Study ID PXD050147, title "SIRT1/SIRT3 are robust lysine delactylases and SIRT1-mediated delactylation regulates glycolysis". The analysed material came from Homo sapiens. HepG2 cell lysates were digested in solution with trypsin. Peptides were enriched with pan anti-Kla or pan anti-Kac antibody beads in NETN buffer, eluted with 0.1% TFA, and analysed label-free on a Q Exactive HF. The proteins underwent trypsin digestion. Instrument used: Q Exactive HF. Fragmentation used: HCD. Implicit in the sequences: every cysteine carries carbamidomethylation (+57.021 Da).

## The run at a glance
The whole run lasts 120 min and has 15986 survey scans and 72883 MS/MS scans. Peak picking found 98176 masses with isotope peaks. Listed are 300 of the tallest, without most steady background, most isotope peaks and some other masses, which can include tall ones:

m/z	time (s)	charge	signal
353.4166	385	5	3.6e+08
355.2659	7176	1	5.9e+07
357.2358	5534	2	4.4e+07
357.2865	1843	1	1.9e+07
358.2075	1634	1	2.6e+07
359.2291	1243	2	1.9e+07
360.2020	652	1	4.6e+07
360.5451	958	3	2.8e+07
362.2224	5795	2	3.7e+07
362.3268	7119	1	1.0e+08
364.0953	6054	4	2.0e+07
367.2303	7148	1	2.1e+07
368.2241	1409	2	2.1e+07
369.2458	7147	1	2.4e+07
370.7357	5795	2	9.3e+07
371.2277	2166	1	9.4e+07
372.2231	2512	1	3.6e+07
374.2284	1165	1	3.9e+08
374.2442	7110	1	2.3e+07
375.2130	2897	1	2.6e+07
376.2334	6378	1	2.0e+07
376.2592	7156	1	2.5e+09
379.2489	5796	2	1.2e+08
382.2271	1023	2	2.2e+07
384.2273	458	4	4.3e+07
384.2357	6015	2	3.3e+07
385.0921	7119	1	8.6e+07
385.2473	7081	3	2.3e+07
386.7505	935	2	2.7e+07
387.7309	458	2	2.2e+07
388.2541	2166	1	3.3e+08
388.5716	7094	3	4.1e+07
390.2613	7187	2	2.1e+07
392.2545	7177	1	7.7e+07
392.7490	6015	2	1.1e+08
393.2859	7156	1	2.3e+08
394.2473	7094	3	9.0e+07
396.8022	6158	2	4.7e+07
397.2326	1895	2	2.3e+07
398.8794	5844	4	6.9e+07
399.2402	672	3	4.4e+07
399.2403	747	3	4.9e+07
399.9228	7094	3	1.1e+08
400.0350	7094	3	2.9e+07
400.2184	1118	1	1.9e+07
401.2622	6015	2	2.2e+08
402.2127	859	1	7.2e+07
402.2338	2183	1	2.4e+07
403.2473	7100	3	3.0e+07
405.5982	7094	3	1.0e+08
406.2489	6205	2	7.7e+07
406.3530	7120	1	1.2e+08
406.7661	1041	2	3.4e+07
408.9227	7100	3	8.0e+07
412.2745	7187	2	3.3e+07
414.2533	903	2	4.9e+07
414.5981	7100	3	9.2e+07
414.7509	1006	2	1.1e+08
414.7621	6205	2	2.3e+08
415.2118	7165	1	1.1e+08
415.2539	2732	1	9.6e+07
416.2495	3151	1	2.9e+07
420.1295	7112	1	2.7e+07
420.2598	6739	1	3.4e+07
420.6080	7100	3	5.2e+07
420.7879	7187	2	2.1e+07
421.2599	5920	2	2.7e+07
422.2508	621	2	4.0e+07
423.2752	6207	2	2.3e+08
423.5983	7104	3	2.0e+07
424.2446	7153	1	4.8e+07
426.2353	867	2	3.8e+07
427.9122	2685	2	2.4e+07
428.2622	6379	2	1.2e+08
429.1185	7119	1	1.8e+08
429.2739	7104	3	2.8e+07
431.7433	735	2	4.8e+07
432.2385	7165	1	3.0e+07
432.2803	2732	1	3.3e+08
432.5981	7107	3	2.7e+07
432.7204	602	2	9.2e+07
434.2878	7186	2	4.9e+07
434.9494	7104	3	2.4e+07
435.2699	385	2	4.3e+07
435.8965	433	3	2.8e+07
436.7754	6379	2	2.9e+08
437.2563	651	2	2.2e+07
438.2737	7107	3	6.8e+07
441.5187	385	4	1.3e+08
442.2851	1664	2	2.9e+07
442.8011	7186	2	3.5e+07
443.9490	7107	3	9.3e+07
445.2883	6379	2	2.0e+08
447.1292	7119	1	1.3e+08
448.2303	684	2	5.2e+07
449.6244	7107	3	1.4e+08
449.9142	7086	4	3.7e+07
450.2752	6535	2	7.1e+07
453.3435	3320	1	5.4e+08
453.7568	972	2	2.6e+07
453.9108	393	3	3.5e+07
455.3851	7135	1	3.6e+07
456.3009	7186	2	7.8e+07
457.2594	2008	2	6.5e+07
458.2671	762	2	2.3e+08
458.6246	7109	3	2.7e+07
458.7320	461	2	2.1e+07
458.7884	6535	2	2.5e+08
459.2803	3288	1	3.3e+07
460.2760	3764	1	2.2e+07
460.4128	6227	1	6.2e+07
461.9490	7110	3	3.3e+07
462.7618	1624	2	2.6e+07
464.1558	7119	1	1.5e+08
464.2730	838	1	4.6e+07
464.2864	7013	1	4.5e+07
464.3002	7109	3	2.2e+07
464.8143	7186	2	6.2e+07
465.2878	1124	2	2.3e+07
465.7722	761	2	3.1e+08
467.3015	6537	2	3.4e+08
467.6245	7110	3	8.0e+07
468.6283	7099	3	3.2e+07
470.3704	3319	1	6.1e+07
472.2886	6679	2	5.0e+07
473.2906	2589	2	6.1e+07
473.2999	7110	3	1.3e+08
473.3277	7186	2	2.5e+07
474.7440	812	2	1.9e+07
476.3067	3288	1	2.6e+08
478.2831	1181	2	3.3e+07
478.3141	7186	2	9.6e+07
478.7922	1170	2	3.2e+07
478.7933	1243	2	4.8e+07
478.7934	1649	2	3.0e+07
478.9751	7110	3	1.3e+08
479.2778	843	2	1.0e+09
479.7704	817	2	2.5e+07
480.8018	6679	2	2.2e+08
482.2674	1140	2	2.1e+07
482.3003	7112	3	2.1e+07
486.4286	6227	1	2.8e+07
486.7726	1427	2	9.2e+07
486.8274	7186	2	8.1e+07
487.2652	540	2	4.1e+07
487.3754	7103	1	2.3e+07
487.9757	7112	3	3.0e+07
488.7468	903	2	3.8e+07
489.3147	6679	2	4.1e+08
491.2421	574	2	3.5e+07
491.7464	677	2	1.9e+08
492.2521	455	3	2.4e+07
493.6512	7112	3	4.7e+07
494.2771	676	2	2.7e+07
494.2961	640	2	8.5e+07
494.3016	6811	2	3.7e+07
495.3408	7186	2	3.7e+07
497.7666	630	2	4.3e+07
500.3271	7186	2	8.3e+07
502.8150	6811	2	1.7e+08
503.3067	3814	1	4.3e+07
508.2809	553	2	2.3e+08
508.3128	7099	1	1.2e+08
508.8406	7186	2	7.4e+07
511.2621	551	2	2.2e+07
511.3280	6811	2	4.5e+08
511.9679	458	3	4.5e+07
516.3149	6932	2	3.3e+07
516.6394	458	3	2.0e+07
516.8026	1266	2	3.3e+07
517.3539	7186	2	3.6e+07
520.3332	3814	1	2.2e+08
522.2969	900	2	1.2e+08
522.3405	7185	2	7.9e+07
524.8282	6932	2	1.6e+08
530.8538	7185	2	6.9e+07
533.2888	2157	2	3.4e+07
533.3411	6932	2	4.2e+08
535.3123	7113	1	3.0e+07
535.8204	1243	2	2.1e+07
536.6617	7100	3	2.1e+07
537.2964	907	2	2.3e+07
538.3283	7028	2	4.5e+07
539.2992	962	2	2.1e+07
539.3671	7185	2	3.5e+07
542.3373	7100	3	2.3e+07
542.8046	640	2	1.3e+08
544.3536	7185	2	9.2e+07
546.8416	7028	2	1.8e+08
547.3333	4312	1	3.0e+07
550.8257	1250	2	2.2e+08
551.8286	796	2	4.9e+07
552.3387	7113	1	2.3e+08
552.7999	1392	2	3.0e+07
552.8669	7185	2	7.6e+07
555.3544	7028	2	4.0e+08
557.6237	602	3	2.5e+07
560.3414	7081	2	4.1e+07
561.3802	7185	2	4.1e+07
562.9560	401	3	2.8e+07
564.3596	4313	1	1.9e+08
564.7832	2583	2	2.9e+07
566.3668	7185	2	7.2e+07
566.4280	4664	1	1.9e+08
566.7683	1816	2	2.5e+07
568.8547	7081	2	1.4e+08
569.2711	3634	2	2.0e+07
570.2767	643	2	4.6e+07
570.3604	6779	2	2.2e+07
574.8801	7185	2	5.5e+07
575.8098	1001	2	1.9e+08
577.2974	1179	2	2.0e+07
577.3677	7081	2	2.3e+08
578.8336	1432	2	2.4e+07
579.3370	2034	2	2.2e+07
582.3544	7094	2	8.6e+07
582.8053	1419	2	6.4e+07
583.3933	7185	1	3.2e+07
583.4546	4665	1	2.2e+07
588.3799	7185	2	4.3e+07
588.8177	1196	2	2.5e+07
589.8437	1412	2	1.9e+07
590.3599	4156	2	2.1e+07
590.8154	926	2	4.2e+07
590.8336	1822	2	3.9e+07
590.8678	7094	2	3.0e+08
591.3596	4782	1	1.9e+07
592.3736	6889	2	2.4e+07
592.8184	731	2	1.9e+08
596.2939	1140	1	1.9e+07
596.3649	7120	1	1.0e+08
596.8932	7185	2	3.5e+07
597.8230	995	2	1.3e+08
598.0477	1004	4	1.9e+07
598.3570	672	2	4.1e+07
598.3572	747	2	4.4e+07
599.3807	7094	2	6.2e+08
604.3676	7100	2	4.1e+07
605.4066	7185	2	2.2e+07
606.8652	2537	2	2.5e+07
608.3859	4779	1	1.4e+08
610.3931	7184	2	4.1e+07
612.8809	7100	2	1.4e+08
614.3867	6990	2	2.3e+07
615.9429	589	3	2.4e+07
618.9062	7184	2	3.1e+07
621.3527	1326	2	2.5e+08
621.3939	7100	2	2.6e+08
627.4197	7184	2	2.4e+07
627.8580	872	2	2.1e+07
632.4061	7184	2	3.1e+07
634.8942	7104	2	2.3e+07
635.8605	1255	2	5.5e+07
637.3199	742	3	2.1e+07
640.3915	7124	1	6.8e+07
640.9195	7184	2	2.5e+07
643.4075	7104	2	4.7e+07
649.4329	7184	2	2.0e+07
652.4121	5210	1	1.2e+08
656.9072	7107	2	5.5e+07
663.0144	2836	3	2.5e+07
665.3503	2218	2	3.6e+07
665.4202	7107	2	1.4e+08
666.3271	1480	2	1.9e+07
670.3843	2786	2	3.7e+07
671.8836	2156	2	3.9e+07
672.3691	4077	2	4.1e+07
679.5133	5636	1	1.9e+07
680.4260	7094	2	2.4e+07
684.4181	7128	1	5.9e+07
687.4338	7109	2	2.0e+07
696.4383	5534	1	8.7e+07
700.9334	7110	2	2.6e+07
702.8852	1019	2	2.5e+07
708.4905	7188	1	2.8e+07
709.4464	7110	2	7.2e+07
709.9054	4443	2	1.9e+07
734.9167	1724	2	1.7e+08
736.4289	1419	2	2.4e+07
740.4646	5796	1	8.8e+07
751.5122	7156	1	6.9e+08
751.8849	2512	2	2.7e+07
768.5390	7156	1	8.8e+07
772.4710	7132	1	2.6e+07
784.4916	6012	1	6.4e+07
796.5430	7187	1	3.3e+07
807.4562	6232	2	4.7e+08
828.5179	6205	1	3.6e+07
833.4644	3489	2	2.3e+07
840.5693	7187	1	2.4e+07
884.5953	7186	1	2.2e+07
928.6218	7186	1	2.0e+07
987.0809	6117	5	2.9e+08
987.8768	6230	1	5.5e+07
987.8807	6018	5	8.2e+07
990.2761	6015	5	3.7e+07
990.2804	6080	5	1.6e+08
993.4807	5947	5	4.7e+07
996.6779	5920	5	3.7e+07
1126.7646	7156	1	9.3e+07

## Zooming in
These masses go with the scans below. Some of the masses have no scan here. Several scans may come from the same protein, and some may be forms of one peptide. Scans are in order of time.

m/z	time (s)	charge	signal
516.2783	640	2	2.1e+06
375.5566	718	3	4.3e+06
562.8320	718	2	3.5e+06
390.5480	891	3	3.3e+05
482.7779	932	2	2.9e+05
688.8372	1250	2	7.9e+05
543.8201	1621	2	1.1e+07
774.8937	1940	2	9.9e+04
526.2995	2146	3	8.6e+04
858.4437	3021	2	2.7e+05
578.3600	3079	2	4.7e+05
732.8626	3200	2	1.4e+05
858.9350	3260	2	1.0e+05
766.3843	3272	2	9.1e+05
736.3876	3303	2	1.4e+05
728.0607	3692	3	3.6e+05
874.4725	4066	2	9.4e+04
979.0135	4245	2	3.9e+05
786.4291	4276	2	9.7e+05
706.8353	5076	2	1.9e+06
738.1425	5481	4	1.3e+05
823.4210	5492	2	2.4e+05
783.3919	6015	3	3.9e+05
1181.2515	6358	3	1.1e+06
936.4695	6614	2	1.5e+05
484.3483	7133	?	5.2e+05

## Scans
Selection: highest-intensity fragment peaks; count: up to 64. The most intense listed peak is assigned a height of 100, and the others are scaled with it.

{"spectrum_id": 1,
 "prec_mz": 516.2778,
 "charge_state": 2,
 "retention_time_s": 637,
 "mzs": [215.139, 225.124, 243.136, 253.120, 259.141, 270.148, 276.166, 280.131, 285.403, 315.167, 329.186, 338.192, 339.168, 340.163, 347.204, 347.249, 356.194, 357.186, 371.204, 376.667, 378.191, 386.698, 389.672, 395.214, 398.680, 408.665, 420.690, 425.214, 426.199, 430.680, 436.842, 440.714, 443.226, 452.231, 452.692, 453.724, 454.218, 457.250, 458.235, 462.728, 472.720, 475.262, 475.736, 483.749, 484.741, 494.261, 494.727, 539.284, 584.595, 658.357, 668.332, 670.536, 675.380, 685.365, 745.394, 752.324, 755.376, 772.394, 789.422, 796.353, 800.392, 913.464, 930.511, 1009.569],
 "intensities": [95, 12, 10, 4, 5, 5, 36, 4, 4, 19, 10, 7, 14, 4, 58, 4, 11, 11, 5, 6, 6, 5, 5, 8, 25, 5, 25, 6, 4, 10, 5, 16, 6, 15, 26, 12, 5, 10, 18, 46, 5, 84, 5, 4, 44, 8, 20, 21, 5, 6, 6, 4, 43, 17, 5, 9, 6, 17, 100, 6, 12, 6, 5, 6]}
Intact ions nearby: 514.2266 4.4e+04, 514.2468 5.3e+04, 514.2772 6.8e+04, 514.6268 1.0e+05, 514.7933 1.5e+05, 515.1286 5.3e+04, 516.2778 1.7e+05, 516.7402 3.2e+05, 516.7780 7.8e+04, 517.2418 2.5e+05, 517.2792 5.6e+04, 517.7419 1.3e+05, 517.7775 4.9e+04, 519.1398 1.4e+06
Best hit: EINK(lac)QATR - fairly confident, 90%
Source protein: ADP-ribosylation factor-like protein 6-interacting protein 4 (ARL6IP4, Q66PJ3)
Matched peaks: 215.139 a2; 225.124 b2-H2O; 243.136 b2; 259.141 y2-NH3; 270.148 b4-H2O++; 276.166 y2; 315.167 int. NK(lac); 329.186 a3; 338.192 y5++; 339.168 b3-H2O; 347.204 y3; 386.698 y6-NH3++; 395.214 y6++; 443.226 int. NK(lac)Q; 457.250 y4-H2O; 458.235 y4-NH3; 475.262 y4; 539.284 b4-H2O; 658.357 y5-NH3; 668.332 b5-NH3; 675.380 y5; 772.394 y6-NH3; 789.422 y6

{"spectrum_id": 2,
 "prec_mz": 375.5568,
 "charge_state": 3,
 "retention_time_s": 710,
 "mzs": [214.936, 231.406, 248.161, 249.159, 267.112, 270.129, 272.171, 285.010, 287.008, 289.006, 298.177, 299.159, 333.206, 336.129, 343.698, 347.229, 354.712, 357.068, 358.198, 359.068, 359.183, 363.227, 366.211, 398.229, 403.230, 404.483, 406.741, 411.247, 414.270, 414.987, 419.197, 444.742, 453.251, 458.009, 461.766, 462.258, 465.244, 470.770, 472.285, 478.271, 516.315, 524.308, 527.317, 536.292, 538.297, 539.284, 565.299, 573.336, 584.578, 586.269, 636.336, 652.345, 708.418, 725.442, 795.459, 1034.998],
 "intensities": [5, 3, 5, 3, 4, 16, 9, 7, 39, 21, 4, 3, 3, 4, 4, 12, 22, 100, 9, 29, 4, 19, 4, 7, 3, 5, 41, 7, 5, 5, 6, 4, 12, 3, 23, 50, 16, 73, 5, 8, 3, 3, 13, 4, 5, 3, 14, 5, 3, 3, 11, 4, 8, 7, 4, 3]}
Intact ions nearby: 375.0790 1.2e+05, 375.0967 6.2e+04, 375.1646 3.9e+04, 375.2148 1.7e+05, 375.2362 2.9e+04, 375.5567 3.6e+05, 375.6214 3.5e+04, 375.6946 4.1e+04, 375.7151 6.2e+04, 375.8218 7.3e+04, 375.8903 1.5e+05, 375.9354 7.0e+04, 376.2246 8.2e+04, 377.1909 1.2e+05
Best hit: ALQSPK(lac)RPR - fairly confident, 90%
Source protein: General transcription factor II-I (GTF2I, P78347)
Matched peaks: 272.171 y2; 298.177 int. PK(lac); 354.712 y5-NH3++; 363.227 y5++; 398.229 y6-NH3++; 406.741 y6++; 411.247 y3-NH3; 461.766 y7-H2O++; 462.258 y7-NH3++; 470.770 y7++; 527.317 y8++; 708.418 y5-NH3; 725.442 y5

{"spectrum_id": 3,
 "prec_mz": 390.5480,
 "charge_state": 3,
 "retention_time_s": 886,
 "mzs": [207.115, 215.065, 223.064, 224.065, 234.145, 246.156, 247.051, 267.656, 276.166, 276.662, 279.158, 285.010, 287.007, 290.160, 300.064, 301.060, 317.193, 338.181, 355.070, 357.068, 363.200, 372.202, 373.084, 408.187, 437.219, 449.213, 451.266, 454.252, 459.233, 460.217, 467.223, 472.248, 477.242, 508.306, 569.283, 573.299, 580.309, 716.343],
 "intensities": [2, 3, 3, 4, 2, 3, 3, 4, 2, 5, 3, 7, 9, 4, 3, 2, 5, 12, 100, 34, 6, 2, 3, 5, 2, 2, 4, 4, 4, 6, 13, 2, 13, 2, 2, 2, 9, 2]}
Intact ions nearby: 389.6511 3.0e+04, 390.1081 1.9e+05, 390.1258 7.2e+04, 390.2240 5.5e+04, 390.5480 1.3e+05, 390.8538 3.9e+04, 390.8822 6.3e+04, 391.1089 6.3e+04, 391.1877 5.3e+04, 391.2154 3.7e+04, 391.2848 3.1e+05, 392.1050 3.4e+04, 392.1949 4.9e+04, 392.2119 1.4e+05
Best hit: K(lac)HELLNSTR - fairly confident, 90%
Source protein: General transcription factor II-I (GTF2I, P78347)
Matched peaks: 276.166 y2; 338.181 b2; 363.200 y3; 449.213 b3-H2O; 459.233 y4-H2O; 460.217 y4-NH3; 467.223 b3; 477.242 y4; 573.299 y5-NH3; 580.309 b4

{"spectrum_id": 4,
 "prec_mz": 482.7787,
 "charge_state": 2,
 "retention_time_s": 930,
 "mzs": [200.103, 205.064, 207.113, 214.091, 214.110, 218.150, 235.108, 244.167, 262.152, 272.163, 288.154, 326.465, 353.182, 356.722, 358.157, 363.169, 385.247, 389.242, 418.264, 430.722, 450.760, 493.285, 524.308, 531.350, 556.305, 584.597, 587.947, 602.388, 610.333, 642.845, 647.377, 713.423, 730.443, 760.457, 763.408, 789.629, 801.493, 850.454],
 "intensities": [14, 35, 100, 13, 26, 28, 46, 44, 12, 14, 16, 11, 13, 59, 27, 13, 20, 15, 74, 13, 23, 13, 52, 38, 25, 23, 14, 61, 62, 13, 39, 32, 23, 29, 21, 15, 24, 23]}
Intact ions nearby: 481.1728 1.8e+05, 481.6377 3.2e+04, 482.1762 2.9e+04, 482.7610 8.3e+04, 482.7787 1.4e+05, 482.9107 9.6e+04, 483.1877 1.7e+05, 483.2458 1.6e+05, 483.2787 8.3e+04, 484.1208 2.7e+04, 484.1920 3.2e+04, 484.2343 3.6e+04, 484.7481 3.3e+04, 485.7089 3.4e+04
Best hit: YAQAIK(lac)AK - leaning, 75%
Source protein: General transcription factor II-I (GTF2I, P78347), if the peptide is right
Matched peaks: 207.113 a2; 218.150 y2; 235.108 b2; 363.169 b3; 385.247 int. AIK(lac); 418.264 y3; 531.350 y4; 602.388 y5; 713.423 y6-NH3; 730.443 y6; 801.493 y7

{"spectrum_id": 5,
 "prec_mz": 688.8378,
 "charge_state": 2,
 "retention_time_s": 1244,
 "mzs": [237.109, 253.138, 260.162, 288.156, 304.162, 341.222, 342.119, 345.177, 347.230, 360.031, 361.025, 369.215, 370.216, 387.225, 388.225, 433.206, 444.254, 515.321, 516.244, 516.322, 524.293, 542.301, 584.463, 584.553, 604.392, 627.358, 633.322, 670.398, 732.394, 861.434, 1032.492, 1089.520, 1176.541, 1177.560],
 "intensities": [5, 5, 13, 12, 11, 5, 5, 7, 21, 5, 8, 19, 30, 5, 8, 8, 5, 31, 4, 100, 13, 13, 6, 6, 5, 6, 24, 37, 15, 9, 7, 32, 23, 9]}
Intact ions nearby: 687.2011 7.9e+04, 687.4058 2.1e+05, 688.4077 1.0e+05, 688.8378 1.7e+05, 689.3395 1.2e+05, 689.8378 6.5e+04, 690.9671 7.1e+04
Best hit: K(lac)SGGNEVSIEER - leaning, 75%
Source protein: WD repeat-containing protein 43 (WDR43, Q15061), if the peptide is right
Matched peaks: 260.162 a2; 288.156 b2; 304.162 y2; 345.177 b3; 433.206 y3; 516.244 b5; 633.322 y5; 732.394 y6; 861.434 y7; 1032.492 y9; 1089.520 y10; 1176.541 y11

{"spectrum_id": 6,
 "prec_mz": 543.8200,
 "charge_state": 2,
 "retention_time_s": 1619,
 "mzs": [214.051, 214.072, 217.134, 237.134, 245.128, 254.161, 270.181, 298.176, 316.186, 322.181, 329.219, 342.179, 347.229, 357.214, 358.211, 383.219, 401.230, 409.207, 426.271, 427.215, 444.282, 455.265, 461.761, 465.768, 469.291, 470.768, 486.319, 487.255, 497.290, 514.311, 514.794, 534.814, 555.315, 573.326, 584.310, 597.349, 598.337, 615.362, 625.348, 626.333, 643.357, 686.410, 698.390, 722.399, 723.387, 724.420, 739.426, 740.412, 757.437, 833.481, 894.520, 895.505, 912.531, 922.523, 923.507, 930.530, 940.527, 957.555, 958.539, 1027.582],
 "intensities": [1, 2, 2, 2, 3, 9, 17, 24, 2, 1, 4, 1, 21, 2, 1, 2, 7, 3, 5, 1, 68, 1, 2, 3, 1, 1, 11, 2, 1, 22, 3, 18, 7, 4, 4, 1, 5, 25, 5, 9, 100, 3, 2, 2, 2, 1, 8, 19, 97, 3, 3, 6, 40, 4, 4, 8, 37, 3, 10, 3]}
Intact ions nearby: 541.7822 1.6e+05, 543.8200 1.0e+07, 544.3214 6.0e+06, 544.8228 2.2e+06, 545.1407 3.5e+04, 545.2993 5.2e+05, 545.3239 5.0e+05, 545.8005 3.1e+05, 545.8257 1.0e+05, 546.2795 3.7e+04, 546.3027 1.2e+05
Best hit: RPFLEPK(lac)K - leaning, 75%
Source protein: General transcription factor II-I (GTF2I, P78347), if the peptide is right
Matched peaks: 217.134 int. PF-CO; 237.134 b2-NH3; 245.128 int. PF; 254.161 b2; 270.181 int. PK(lac)-CO; 298.176 int. PK(lac); 322.181 b5++; 329.219 y2-H2O; 347.229 y2; 358.211 int. PFL; 383.219 b3-H2O; 401.230 b3; 426.271 y3-H2O; 444.282 y3; 461.761 b7-H2O++; 465.768 y7++; 470.768 b7++; 486.319 a4; 487.255 int. PFLE; 497.290 b4-NH3; 514.311 b4; 534.814 p-H2O++; 555.315 y4-H2O; 573.326 y4; 584.310 int. PFLEP; 615.362 a5; 625.348 b5-H2O; 626.333 b5-NH3; 643.357 b5; 686.410 y5; 722.399 b6-H2O; 723.387 b6-NH3; 740.412 b6; 833.481 y6; 912.531 a7; 922.523 b7-H2O; 923.507 b7-NH3; 930.530 y7; 940.527 b7

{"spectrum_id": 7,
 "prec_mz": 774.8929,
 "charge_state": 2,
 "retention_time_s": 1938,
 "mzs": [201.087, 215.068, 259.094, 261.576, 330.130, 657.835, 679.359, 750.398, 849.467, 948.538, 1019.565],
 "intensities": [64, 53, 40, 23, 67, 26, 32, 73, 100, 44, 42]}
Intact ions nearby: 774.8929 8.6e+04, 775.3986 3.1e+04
Best hit: AEEEAAVVAASSSK(lac)K - leaning, 65%; alternatively AEEEAAVVAASSSKK(lac) - doubtful, 5%
Source protein: Trinucleotide repeat-containing gene 18 protein (TNRC18, O15417), if the peptide is right
Matched peaks, assuming the first: 201.087 b2; 259.094 int. EE; 330.130 b3; 679.359 y6; 750.398 y7; 849.467 y8; 948.538 y9; 1019.565 y10

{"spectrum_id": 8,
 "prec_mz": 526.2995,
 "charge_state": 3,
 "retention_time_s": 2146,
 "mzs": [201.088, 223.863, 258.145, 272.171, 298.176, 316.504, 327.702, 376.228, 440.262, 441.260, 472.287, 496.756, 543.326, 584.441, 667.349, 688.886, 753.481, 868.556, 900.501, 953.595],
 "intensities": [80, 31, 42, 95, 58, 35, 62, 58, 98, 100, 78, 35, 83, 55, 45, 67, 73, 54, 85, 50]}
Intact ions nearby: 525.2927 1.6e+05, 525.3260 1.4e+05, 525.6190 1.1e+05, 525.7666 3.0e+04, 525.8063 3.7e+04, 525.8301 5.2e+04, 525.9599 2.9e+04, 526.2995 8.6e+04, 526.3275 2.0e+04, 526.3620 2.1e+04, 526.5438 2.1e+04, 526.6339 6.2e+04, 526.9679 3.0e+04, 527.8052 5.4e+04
Best hit: SLK(lac)RPPPADAPTVR - doubtful, 35%
Source protein: Trinucleotide repeat-containing gene 18 protein (TNRC18, O15417), if the peptide is right
Matched peaks: 272.171 y5++; 298.176 int. PTV; 327.702 b5++; 376.228 b6++; 472.287 y4; 543.326 y5; 688.886 y12++

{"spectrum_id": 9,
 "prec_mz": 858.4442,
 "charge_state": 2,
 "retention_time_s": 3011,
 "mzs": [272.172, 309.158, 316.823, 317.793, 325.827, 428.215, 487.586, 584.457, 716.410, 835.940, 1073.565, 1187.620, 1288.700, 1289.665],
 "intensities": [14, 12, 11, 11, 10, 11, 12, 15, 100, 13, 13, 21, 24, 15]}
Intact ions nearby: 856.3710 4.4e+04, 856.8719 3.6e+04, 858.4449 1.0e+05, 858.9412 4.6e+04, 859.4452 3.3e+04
Best hit: TPTQTNGSNVPFK(lac)PR - tentative, 40%
Source protein: General transcription factor II-I (GTF2I, P78347), if the peptide is right
Matched peaks: 272.172 y2; 428.215 b4; 716.410 y5; 1187.620 y10

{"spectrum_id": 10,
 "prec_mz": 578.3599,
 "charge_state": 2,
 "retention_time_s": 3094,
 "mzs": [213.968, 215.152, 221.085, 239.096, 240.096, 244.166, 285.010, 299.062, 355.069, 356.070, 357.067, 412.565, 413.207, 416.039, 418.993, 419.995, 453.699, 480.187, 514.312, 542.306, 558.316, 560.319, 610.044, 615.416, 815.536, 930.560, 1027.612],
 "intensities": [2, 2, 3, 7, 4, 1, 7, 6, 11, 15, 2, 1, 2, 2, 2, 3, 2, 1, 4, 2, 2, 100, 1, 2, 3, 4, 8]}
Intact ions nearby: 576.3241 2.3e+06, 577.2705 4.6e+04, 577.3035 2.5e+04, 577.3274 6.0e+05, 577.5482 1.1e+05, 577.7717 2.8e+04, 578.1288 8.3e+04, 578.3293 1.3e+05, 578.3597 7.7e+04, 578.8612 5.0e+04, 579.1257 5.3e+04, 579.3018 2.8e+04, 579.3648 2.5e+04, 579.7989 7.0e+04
Best hit: KPDK(lac)LTILR - tentative, 40%
Source protein: Aryl hydrocarbon receptor nuclear translocator 2 (ARNT2, Q9HBZ2) (or a close relative), if the peptide is right
Matched peaks: 514.312 y8++; 615.416 y5; 815.536 y6; 930.560 y7; 1027.612 y8

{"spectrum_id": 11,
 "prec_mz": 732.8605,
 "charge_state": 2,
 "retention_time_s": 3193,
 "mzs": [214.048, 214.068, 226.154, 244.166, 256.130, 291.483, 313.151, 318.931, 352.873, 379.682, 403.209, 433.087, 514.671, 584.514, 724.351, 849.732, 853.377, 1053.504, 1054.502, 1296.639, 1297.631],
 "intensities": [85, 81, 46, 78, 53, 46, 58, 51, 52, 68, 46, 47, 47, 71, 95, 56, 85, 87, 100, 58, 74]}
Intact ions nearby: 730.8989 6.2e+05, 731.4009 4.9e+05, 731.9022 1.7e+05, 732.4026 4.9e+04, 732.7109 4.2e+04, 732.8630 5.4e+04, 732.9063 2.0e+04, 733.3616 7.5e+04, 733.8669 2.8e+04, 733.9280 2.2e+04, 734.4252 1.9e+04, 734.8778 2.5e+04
Best hit: PASGVK(lac)EEWYAR - fairly confident, 90%
Source protein: General transcription factor II-I (GTF2I, P78347)
Matched peaks: 256.130 b3; 313.151 b4; 724.351 y5; 853.377 y6; 1053.504 y7; 1054.502 y7 M+1; 1296.639 y10; 1297.631 y10 M+1

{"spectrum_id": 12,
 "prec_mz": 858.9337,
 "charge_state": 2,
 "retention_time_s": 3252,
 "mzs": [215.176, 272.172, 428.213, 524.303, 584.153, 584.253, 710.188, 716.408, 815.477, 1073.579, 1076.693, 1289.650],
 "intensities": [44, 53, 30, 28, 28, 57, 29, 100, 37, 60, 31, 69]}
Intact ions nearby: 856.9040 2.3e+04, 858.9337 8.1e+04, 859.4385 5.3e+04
Best hit: TPTQTN(deam)GSNVPFK(lac)PR - tentative, 40%
Source protein: General transcription factor II-I (GTF2I, P78347), if the peptide is right
Matched peaks: 272.172 y2; 428.213 b4; 716.408 y5; 815.477 y6; 1073.579 y9; 1289.650 y11

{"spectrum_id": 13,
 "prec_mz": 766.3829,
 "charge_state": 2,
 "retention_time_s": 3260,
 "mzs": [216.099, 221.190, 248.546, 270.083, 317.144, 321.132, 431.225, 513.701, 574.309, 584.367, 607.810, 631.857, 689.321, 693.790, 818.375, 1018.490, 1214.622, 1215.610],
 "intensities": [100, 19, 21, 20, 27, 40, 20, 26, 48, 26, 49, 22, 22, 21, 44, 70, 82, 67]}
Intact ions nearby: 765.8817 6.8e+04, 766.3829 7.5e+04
Best hit: TNTPVK(lac)EDWNVR with an M+1 precursor - tentative, 40%
Source protein: General transcription factor II-I (GTF2I, P78347), if the peptide is right
Matched peaks: 216.099 b2; 317.144 b3; 574.309 y4; 607.810 y9++; 818.375 y6; 1018.490 y7; 1214.622 y9

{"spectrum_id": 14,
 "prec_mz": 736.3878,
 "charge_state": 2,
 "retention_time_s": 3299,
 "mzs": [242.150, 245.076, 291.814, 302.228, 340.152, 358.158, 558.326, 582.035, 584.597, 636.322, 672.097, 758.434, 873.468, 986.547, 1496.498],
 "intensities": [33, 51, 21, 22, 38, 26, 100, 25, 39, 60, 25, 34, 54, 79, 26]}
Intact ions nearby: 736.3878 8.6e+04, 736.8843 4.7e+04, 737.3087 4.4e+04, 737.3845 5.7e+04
Best hit: EDLQLDK(lac)PASGVK - leaning, 75%
Source protein: General transcription factor II-I (GTF2I, P78347), if the peptide is right
Matched peaks: 242.150 int. LQ; 245.076 b2; 340.152 b3-H2O; 358.158 b3; 558.326 y6; 758.434 y7; 873.468 y8; 986.547 y9

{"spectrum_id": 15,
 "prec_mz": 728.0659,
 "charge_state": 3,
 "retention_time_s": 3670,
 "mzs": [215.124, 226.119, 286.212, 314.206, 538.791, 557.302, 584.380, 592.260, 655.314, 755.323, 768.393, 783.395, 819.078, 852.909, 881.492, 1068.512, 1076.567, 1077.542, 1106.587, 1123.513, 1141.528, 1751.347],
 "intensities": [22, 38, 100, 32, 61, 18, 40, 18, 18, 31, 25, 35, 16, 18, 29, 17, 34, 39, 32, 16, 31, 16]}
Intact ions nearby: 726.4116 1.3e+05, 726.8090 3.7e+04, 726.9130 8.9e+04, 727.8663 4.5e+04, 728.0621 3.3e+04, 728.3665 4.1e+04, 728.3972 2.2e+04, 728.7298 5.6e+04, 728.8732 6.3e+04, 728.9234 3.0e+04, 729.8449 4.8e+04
Best hit: RPK(lac)ANELPQPPVPEPANAGK - tentative, 40%
Source protein: General transcription factor II-I (GTF2I, P78347), if the peptide is right
Matched peaks: 538.791 y11++; 557.302 y6; 768.393 b6; 783.395 y8; 881.492 b7; 1076.567 y11; 1106.587 b9

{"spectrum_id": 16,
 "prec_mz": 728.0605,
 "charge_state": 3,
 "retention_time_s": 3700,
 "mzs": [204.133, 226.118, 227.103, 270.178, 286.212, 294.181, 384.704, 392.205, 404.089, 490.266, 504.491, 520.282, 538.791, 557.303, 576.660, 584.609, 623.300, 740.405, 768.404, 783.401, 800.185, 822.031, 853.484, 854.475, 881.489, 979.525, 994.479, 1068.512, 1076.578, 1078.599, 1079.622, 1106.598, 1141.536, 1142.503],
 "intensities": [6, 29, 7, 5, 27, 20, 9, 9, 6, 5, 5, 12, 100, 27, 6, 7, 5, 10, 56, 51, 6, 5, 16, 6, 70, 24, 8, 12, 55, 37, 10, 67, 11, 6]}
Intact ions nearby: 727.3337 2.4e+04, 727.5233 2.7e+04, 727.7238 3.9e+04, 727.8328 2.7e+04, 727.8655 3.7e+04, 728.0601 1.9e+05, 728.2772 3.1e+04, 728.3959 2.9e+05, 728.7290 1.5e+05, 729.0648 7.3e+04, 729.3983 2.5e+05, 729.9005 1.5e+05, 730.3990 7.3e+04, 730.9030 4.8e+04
Best hit: RPK(lac)ANELPQPPVPEPANAGK - tentative, 40%
Source protein: General transcription factor II-I (GTF2I, P78347), if the peptide is right
Matched peaks: 204.133 y2; 226.118 int. PQ; 227.103 int. PE; 294.181 int. PPV; 384.704 b6++; 392.205 y8++; 490.266 y10++; 520.282 int. PPVPE; 538.791 y11++; 557.303 y6; 740.405 b13-NH3++; 768.404 b6; 783.401 y8; 881.489 b7; 979.525 y10; 1076.578 y11; 1078.599 a9; 1106.598 b9

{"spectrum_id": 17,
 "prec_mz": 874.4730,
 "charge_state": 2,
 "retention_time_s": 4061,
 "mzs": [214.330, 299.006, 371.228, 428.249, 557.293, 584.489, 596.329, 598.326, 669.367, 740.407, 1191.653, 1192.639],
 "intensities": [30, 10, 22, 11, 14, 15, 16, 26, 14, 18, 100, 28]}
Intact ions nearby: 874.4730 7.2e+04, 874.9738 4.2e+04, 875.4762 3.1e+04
Best hit: K(lac)GLGEPGPSLAAPTPGAR - tentative, 40%
Source protein: Trinucleotide repeat-containing gene 18 protein (TNRC18, O15417), if the peptide is right
Matched peaks: 371.228 b3; 428.249 b4; 557.293 b5; 596.329 y13++; 598.326 y6; 669.367 y7; 740.407 y8; 1191.653 y13

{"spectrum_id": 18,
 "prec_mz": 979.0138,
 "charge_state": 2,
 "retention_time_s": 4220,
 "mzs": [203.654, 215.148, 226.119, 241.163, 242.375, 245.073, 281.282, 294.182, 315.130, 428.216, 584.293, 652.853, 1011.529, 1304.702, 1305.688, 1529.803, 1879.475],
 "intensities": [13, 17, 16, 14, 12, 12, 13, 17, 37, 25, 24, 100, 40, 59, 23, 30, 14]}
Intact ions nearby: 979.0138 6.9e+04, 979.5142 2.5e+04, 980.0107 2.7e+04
Best hit: ANELPQPPVPEPANAGK(lac)R - doubtful, 35%
Source protein: General transcription factor II-I (GTF2I, P78347), if the peptide is right
Matched peaks: 226.119 int. PQ; 294.182 int. PPV; 315.130 b3; 428.216 b4; 652.853 y12++; 1011.529 y9; 1304.702 y12; 1529.803 y14

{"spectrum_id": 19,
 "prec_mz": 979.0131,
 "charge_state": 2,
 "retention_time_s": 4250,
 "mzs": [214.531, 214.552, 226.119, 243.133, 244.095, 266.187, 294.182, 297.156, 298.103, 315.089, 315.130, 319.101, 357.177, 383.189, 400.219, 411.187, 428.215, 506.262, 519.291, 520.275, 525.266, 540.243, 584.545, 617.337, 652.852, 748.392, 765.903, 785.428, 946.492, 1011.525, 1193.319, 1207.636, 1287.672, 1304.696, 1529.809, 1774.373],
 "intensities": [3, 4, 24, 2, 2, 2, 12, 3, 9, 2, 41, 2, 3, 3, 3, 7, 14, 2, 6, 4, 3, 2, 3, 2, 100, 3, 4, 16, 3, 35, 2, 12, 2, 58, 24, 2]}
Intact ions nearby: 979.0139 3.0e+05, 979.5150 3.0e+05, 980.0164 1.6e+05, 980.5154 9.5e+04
Best hit: ANELPQPPVPEPANAGK(lac)R - tentative, 40%
Source protein: General transcription factor II-I (GTF2I, P78347), if the peptide is right
Matched peaks: 226.119 int. PQ; 243.133 int. EL; 244.095 int. NE; 294.182 int. PPV; 298.103 b3-NH3; 315.130 b3; 357.177 int. NEL; 400.219 a4; 411.187 b4-NH3; 428.215 b4; 506.262 y9++; 519.291 int. PQPPV; 520.275 int. PPVPE; 525.266 b5; 617.337 y5; 652.852 y12++; 785.428 y7; 946.492 b9; 1011.525 y9; 1207.636 y11; 1287.672 y12-NH3; 1304.696 y12; 1529.809 y14

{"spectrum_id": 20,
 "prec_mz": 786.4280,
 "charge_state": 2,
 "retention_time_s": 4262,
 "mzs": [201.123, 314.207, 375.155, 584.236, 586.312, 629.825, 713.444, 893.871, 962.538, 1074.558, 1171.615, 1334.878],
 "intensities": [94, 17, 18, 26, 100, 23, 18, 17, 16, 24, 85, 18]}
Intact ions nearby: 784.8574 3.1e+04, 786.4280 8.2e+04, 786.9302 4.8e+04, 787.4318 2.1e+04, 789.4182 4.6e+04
Best hit: SILSPGGSCGPIK(lac)VK - doubtful, 30%
Source protein: General transcription factor II-I (GTF2I, P78347), if the peptide is right
Matched peaks: 201.123 b2; 314.207 b3; 586.312 y11++; 629.825 y12++; 1074.558 y10; 1171.615 y11

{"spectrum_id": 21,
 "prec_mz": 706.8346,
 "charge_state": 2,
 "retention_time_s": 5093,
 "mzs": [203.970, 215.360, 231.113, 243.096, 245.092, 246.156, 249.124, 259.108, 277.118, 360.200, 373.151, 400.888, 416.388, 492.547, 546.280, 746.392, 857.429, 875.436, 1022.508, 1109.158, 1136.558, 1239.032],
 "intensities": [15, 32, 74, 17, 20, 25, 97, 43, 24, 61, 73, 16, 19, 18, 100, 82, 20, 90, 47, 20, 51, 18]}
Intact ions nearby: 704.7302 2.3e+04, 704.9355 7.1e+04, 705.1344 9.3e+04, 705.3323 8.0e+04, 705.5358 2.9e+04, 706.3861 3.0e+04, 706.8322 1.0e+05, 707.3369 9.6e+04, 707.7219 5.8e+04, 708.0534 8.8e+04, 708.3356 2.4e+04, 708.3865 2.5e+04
Best hit: EFNFEK(lac)WNAR - leaning, 75%
Source protein: General transcription factor II-I (GTF2I, P78347), if the peptide is right
Matched peaks: 246.156 y2; 249.124 a2; 259.108 b2-H2O; 277.118 b2; 360.200 y3; 373.151 b3-H2O; 546.280 y4; 746.392 y5; 857.429 y6-H2O; 875.436 y6; 1022.508 y7; 1136.558 y8

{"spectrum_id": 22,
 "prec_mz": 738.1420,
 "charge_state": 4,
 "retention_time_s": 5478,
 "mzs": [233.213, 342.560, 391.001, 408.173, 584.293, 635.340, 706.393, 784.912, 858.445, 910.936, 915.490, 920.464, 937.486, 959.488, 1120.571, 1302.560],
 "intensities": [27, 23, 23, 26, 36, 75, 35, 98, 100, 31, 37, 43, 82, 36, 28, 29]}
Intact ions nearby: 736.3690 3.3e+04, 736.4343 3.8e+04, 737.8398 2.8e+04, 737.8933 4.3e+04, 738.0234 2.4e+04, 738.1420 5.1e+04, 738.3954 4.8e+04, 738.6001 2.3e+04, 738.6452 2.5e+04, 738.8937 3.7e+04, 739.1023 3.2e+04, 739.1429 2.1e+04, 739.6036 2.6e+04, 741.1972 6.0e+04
Best hit: GPAGPAAQQAAK(lac)LFGLEPGRPPPTGPEHK with an M+1 precursor - tentative, 40%
Source protein: Trinucleotide repeat-containing gene 18 protein (TNRC18, O15417), if the peptide is right
Matched peaks: 635.340 y12++; 784.912 y15++; 858.445 y16++; 920.464 b11; 959.488 y9; 1120.571 b12

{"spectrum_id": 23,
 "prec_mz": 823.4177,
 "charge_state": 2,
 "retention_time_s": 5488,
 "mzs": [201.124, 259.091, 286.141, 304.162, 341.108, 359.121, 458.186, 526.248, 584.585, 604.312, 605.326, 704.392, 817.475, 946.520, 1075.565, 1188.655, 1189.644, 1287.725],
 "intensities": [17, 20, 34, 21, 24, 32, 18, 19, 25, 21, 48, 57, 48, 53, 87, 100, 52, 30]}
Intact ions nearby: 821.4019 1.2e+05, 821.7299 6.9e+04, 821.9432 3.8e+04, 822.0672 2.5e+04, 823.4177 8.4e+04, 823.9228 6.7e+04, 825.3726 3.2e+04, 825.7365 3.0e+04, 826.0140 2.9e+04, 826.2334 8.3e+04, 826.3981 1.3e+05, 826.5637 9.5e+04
Best hit: GDGEVLEEIVTK(lac)ER - fairly confident, 90%
Source protein: ADP-ribosylation factor-like protein 6-interacting protein 4 (ARL6IP4, Q66PJ3)
Matched peaks: 201.124 int. VT; 259.091 int. EE; 286.141 int. GEV; 304.162 y2; 341.108 b4-H2O; 359.121 b4; 458.186 b5; 605.326 y4; 704.392 y5; 817.475 y6; 946.520 y7; 1075.565 y8; 1188.655 y9; 1287.725 y10

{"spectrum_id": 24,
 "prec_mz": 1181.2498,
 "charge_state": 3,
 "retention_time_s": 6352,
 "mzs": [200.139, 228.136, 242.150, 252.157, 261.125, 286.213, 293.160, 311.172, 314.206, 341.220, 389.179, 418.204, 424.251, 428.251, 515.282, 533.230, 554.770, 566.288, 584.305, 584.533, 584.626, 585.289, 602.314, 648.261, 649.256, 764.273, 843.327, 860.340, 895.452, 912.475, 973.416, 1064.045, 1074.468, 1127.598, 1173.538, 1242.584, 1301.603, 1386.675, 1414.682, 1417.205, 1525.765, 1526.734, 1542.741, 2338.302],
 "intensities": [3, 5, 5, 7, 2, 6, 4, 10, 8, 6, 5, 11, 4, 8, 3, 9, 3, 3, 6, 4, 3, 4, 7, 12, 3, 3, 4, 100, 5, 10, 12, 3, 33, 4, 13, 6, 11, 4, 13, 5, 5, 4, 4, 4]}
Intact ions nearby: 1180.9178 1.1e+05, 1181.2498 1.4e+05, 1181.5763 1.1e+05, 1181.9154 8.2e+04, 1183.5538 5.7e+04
Best hit: K(lac)INSSPNVNTTASGVEDLNIIQVTIPDDDNER with an M+1 precursor - doubtful, 35%
Source protein: General transcription factor II-I (GTF2I, P78347), if the peptide is right
Matched peaks: 200.139 int. IN-CO; 228.136 int. IN; 242.150 int. IQ; 286.213 a2; 311.172 int. PNV; 314.206 b2; 341.220 int. LNI; 418.204 y3; 428.251 b3; 515.282 b4; 533.230 y4; 584.305 b5-H2O; 585.289 b5-NH3; 602.314 b5; 648.261 y5; 860.340 y7; 895.452 b8-NH3; 912.475 b8; 973.416 y8; 1064.045 b20++; 1074.468 y9; 1173.538 y10; 1301.603 y11; 1386.675 b13; 1414.682 y12; 1525.765 b15-NH3

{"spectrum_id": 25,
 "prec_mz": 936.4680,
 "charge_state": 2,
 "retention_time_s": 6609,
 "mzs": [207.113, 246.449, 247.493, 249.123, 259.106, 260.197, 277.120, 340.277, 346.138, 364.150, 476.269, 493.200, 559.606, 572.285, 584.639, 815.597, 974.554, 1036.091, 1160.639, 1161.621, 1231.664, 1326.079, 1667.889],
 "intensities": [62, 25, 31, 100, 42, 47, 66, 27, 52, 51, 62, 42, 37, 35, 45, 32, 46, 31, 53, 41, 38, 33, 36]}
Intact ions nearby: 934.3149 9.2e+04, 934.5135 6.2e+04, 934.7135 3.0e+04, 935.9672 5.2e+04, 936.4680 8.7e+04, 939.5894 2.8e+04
Best hit: EFSFEAWNAK(lac)ITDLK with an M+1 precursor - fairly confident, 90%
Source protein: General transcription factor II-I (GTF2I, P78347)
Matched peaks: 249.123 a2; 259.106 b2-H2O; 260.197 y2; 277.120 b2; 346.138 b3-H2O; 364.150 b3; 476.269 y4; 493.200 b4-H2O; 572.285 int. WNAK(lac); 974.554 y8; 1160.639 y9; 1231.664 y10

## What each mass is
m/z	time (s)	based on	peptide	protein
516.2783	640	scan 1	EINK(lac)QATR	ARL6IP4
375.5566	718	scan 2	ALQSPK(lac)RPR	GTF2I
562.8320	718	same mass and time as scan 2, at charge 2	ALQSPK(lac)RPR	GTF2I
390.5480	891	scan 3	K(lac)HELLNSTR	GTF2I
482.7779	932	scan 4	YAQAIK(lac)AK (uncertain)	GTF2I, if the peptide is right
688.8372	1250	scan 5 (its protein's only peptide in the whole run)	K(lac)SGGNEVSIEER (uncertain)	WDR43, if the peptide is right (rests on one peptide)
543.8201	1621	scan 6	RPFLEPK(lac)K (uncertain)	GTF2I, if the peptide is right
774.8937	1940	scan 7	AEEEAAVVAASSSK(lac)K (uncertain)	TNRC18, if the peptide is right
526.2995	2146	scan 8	SLK(lac)RPPPADAPTVR (only a guess)	TNRC18, if the peptide is right
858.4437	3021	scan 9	TPTQTNGSNVPFK(lac)PR (only a guess)	GTF2I, if the peptide is right
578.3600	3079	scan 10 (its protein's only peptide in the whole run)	KPDK(lac)LTILR (only a guess)	ARNT2 (or a close relative), if the peptide is right (rests on one peptide)
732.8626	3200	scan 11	PASGVK(lac)EEWYAR	GTF2I
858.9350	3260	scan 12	TPTQTN(deam)GSNVPFK(lac)PR (only a guess)	GTF2I, if the peptide is right
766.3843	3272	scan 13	TNTPVK(lac)EDWNVR with an M+1 precursor (only a guess)	GTF2I, if the peptide is right
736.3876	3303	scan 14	EDLQLDK(lac)PASGVK (uncertain)	GTF2I, if the peptide is right
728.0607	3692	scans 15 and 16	RPK(lac)ANELPQPPVPEPANAGK (only a guess)	GTF2I, if the peptide is right
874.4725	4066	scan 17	K(lac)GLGEPGPSLAAPTPGAR (only a guess)	TNRC18, if the peptide is right
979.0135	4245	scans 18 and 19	ANELPQPPVPEPANAGK(lac)R (only a guess)	GTF2I, if the peptide is right
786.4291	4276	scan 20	SILSPGGSCGPIK(lac)VK (only a guess)	GTF2I, if the peptide is right
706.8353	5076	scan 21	EFNFEK(lac)WNAR (uncertain)	GTF2I, if the peptide is right
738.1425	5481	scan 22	GPAGPAAQQAAK(lac)LFGLEPGRPPPTGPEHK with an M+1 precursor (only a guess)	TNRC18, if the peptide is right
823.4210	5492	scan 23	GDGEVLEEIVTK(lac)ER	ARL6IP4
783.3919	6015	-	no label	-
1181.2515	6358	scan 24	K(lac)INSSPNVNTTASGVEDLNIIQVTIPDDDNER with an M+1 precursor (only a guess)	GTF2I, if the peptide is right
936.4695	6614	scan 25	EFSFEAWNAK(lac)ITDLK with an M+1 precursor	GTF2I
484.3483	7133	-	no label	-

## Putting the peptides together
- Scans 1 and 23: 2 peptides of ADP-ribosylation factor-like protein 6-interacting protein 4 (ARL6IP4, Q66PJ3). These scans cover residues 200-213 and 216-223 of its 237 residues.
- Scans 2, 3, 11 and 25: 4 peptides of General transcription factor II-I (GTF2I, P78347). These scans cover residues 435-443, 451-462, 665-673 and 720-734 of its 998 residues. Scans 4, 6, 9, 12, 13, 14, 15, 16, 18, 19, 20, 21 and 24 may belong here too.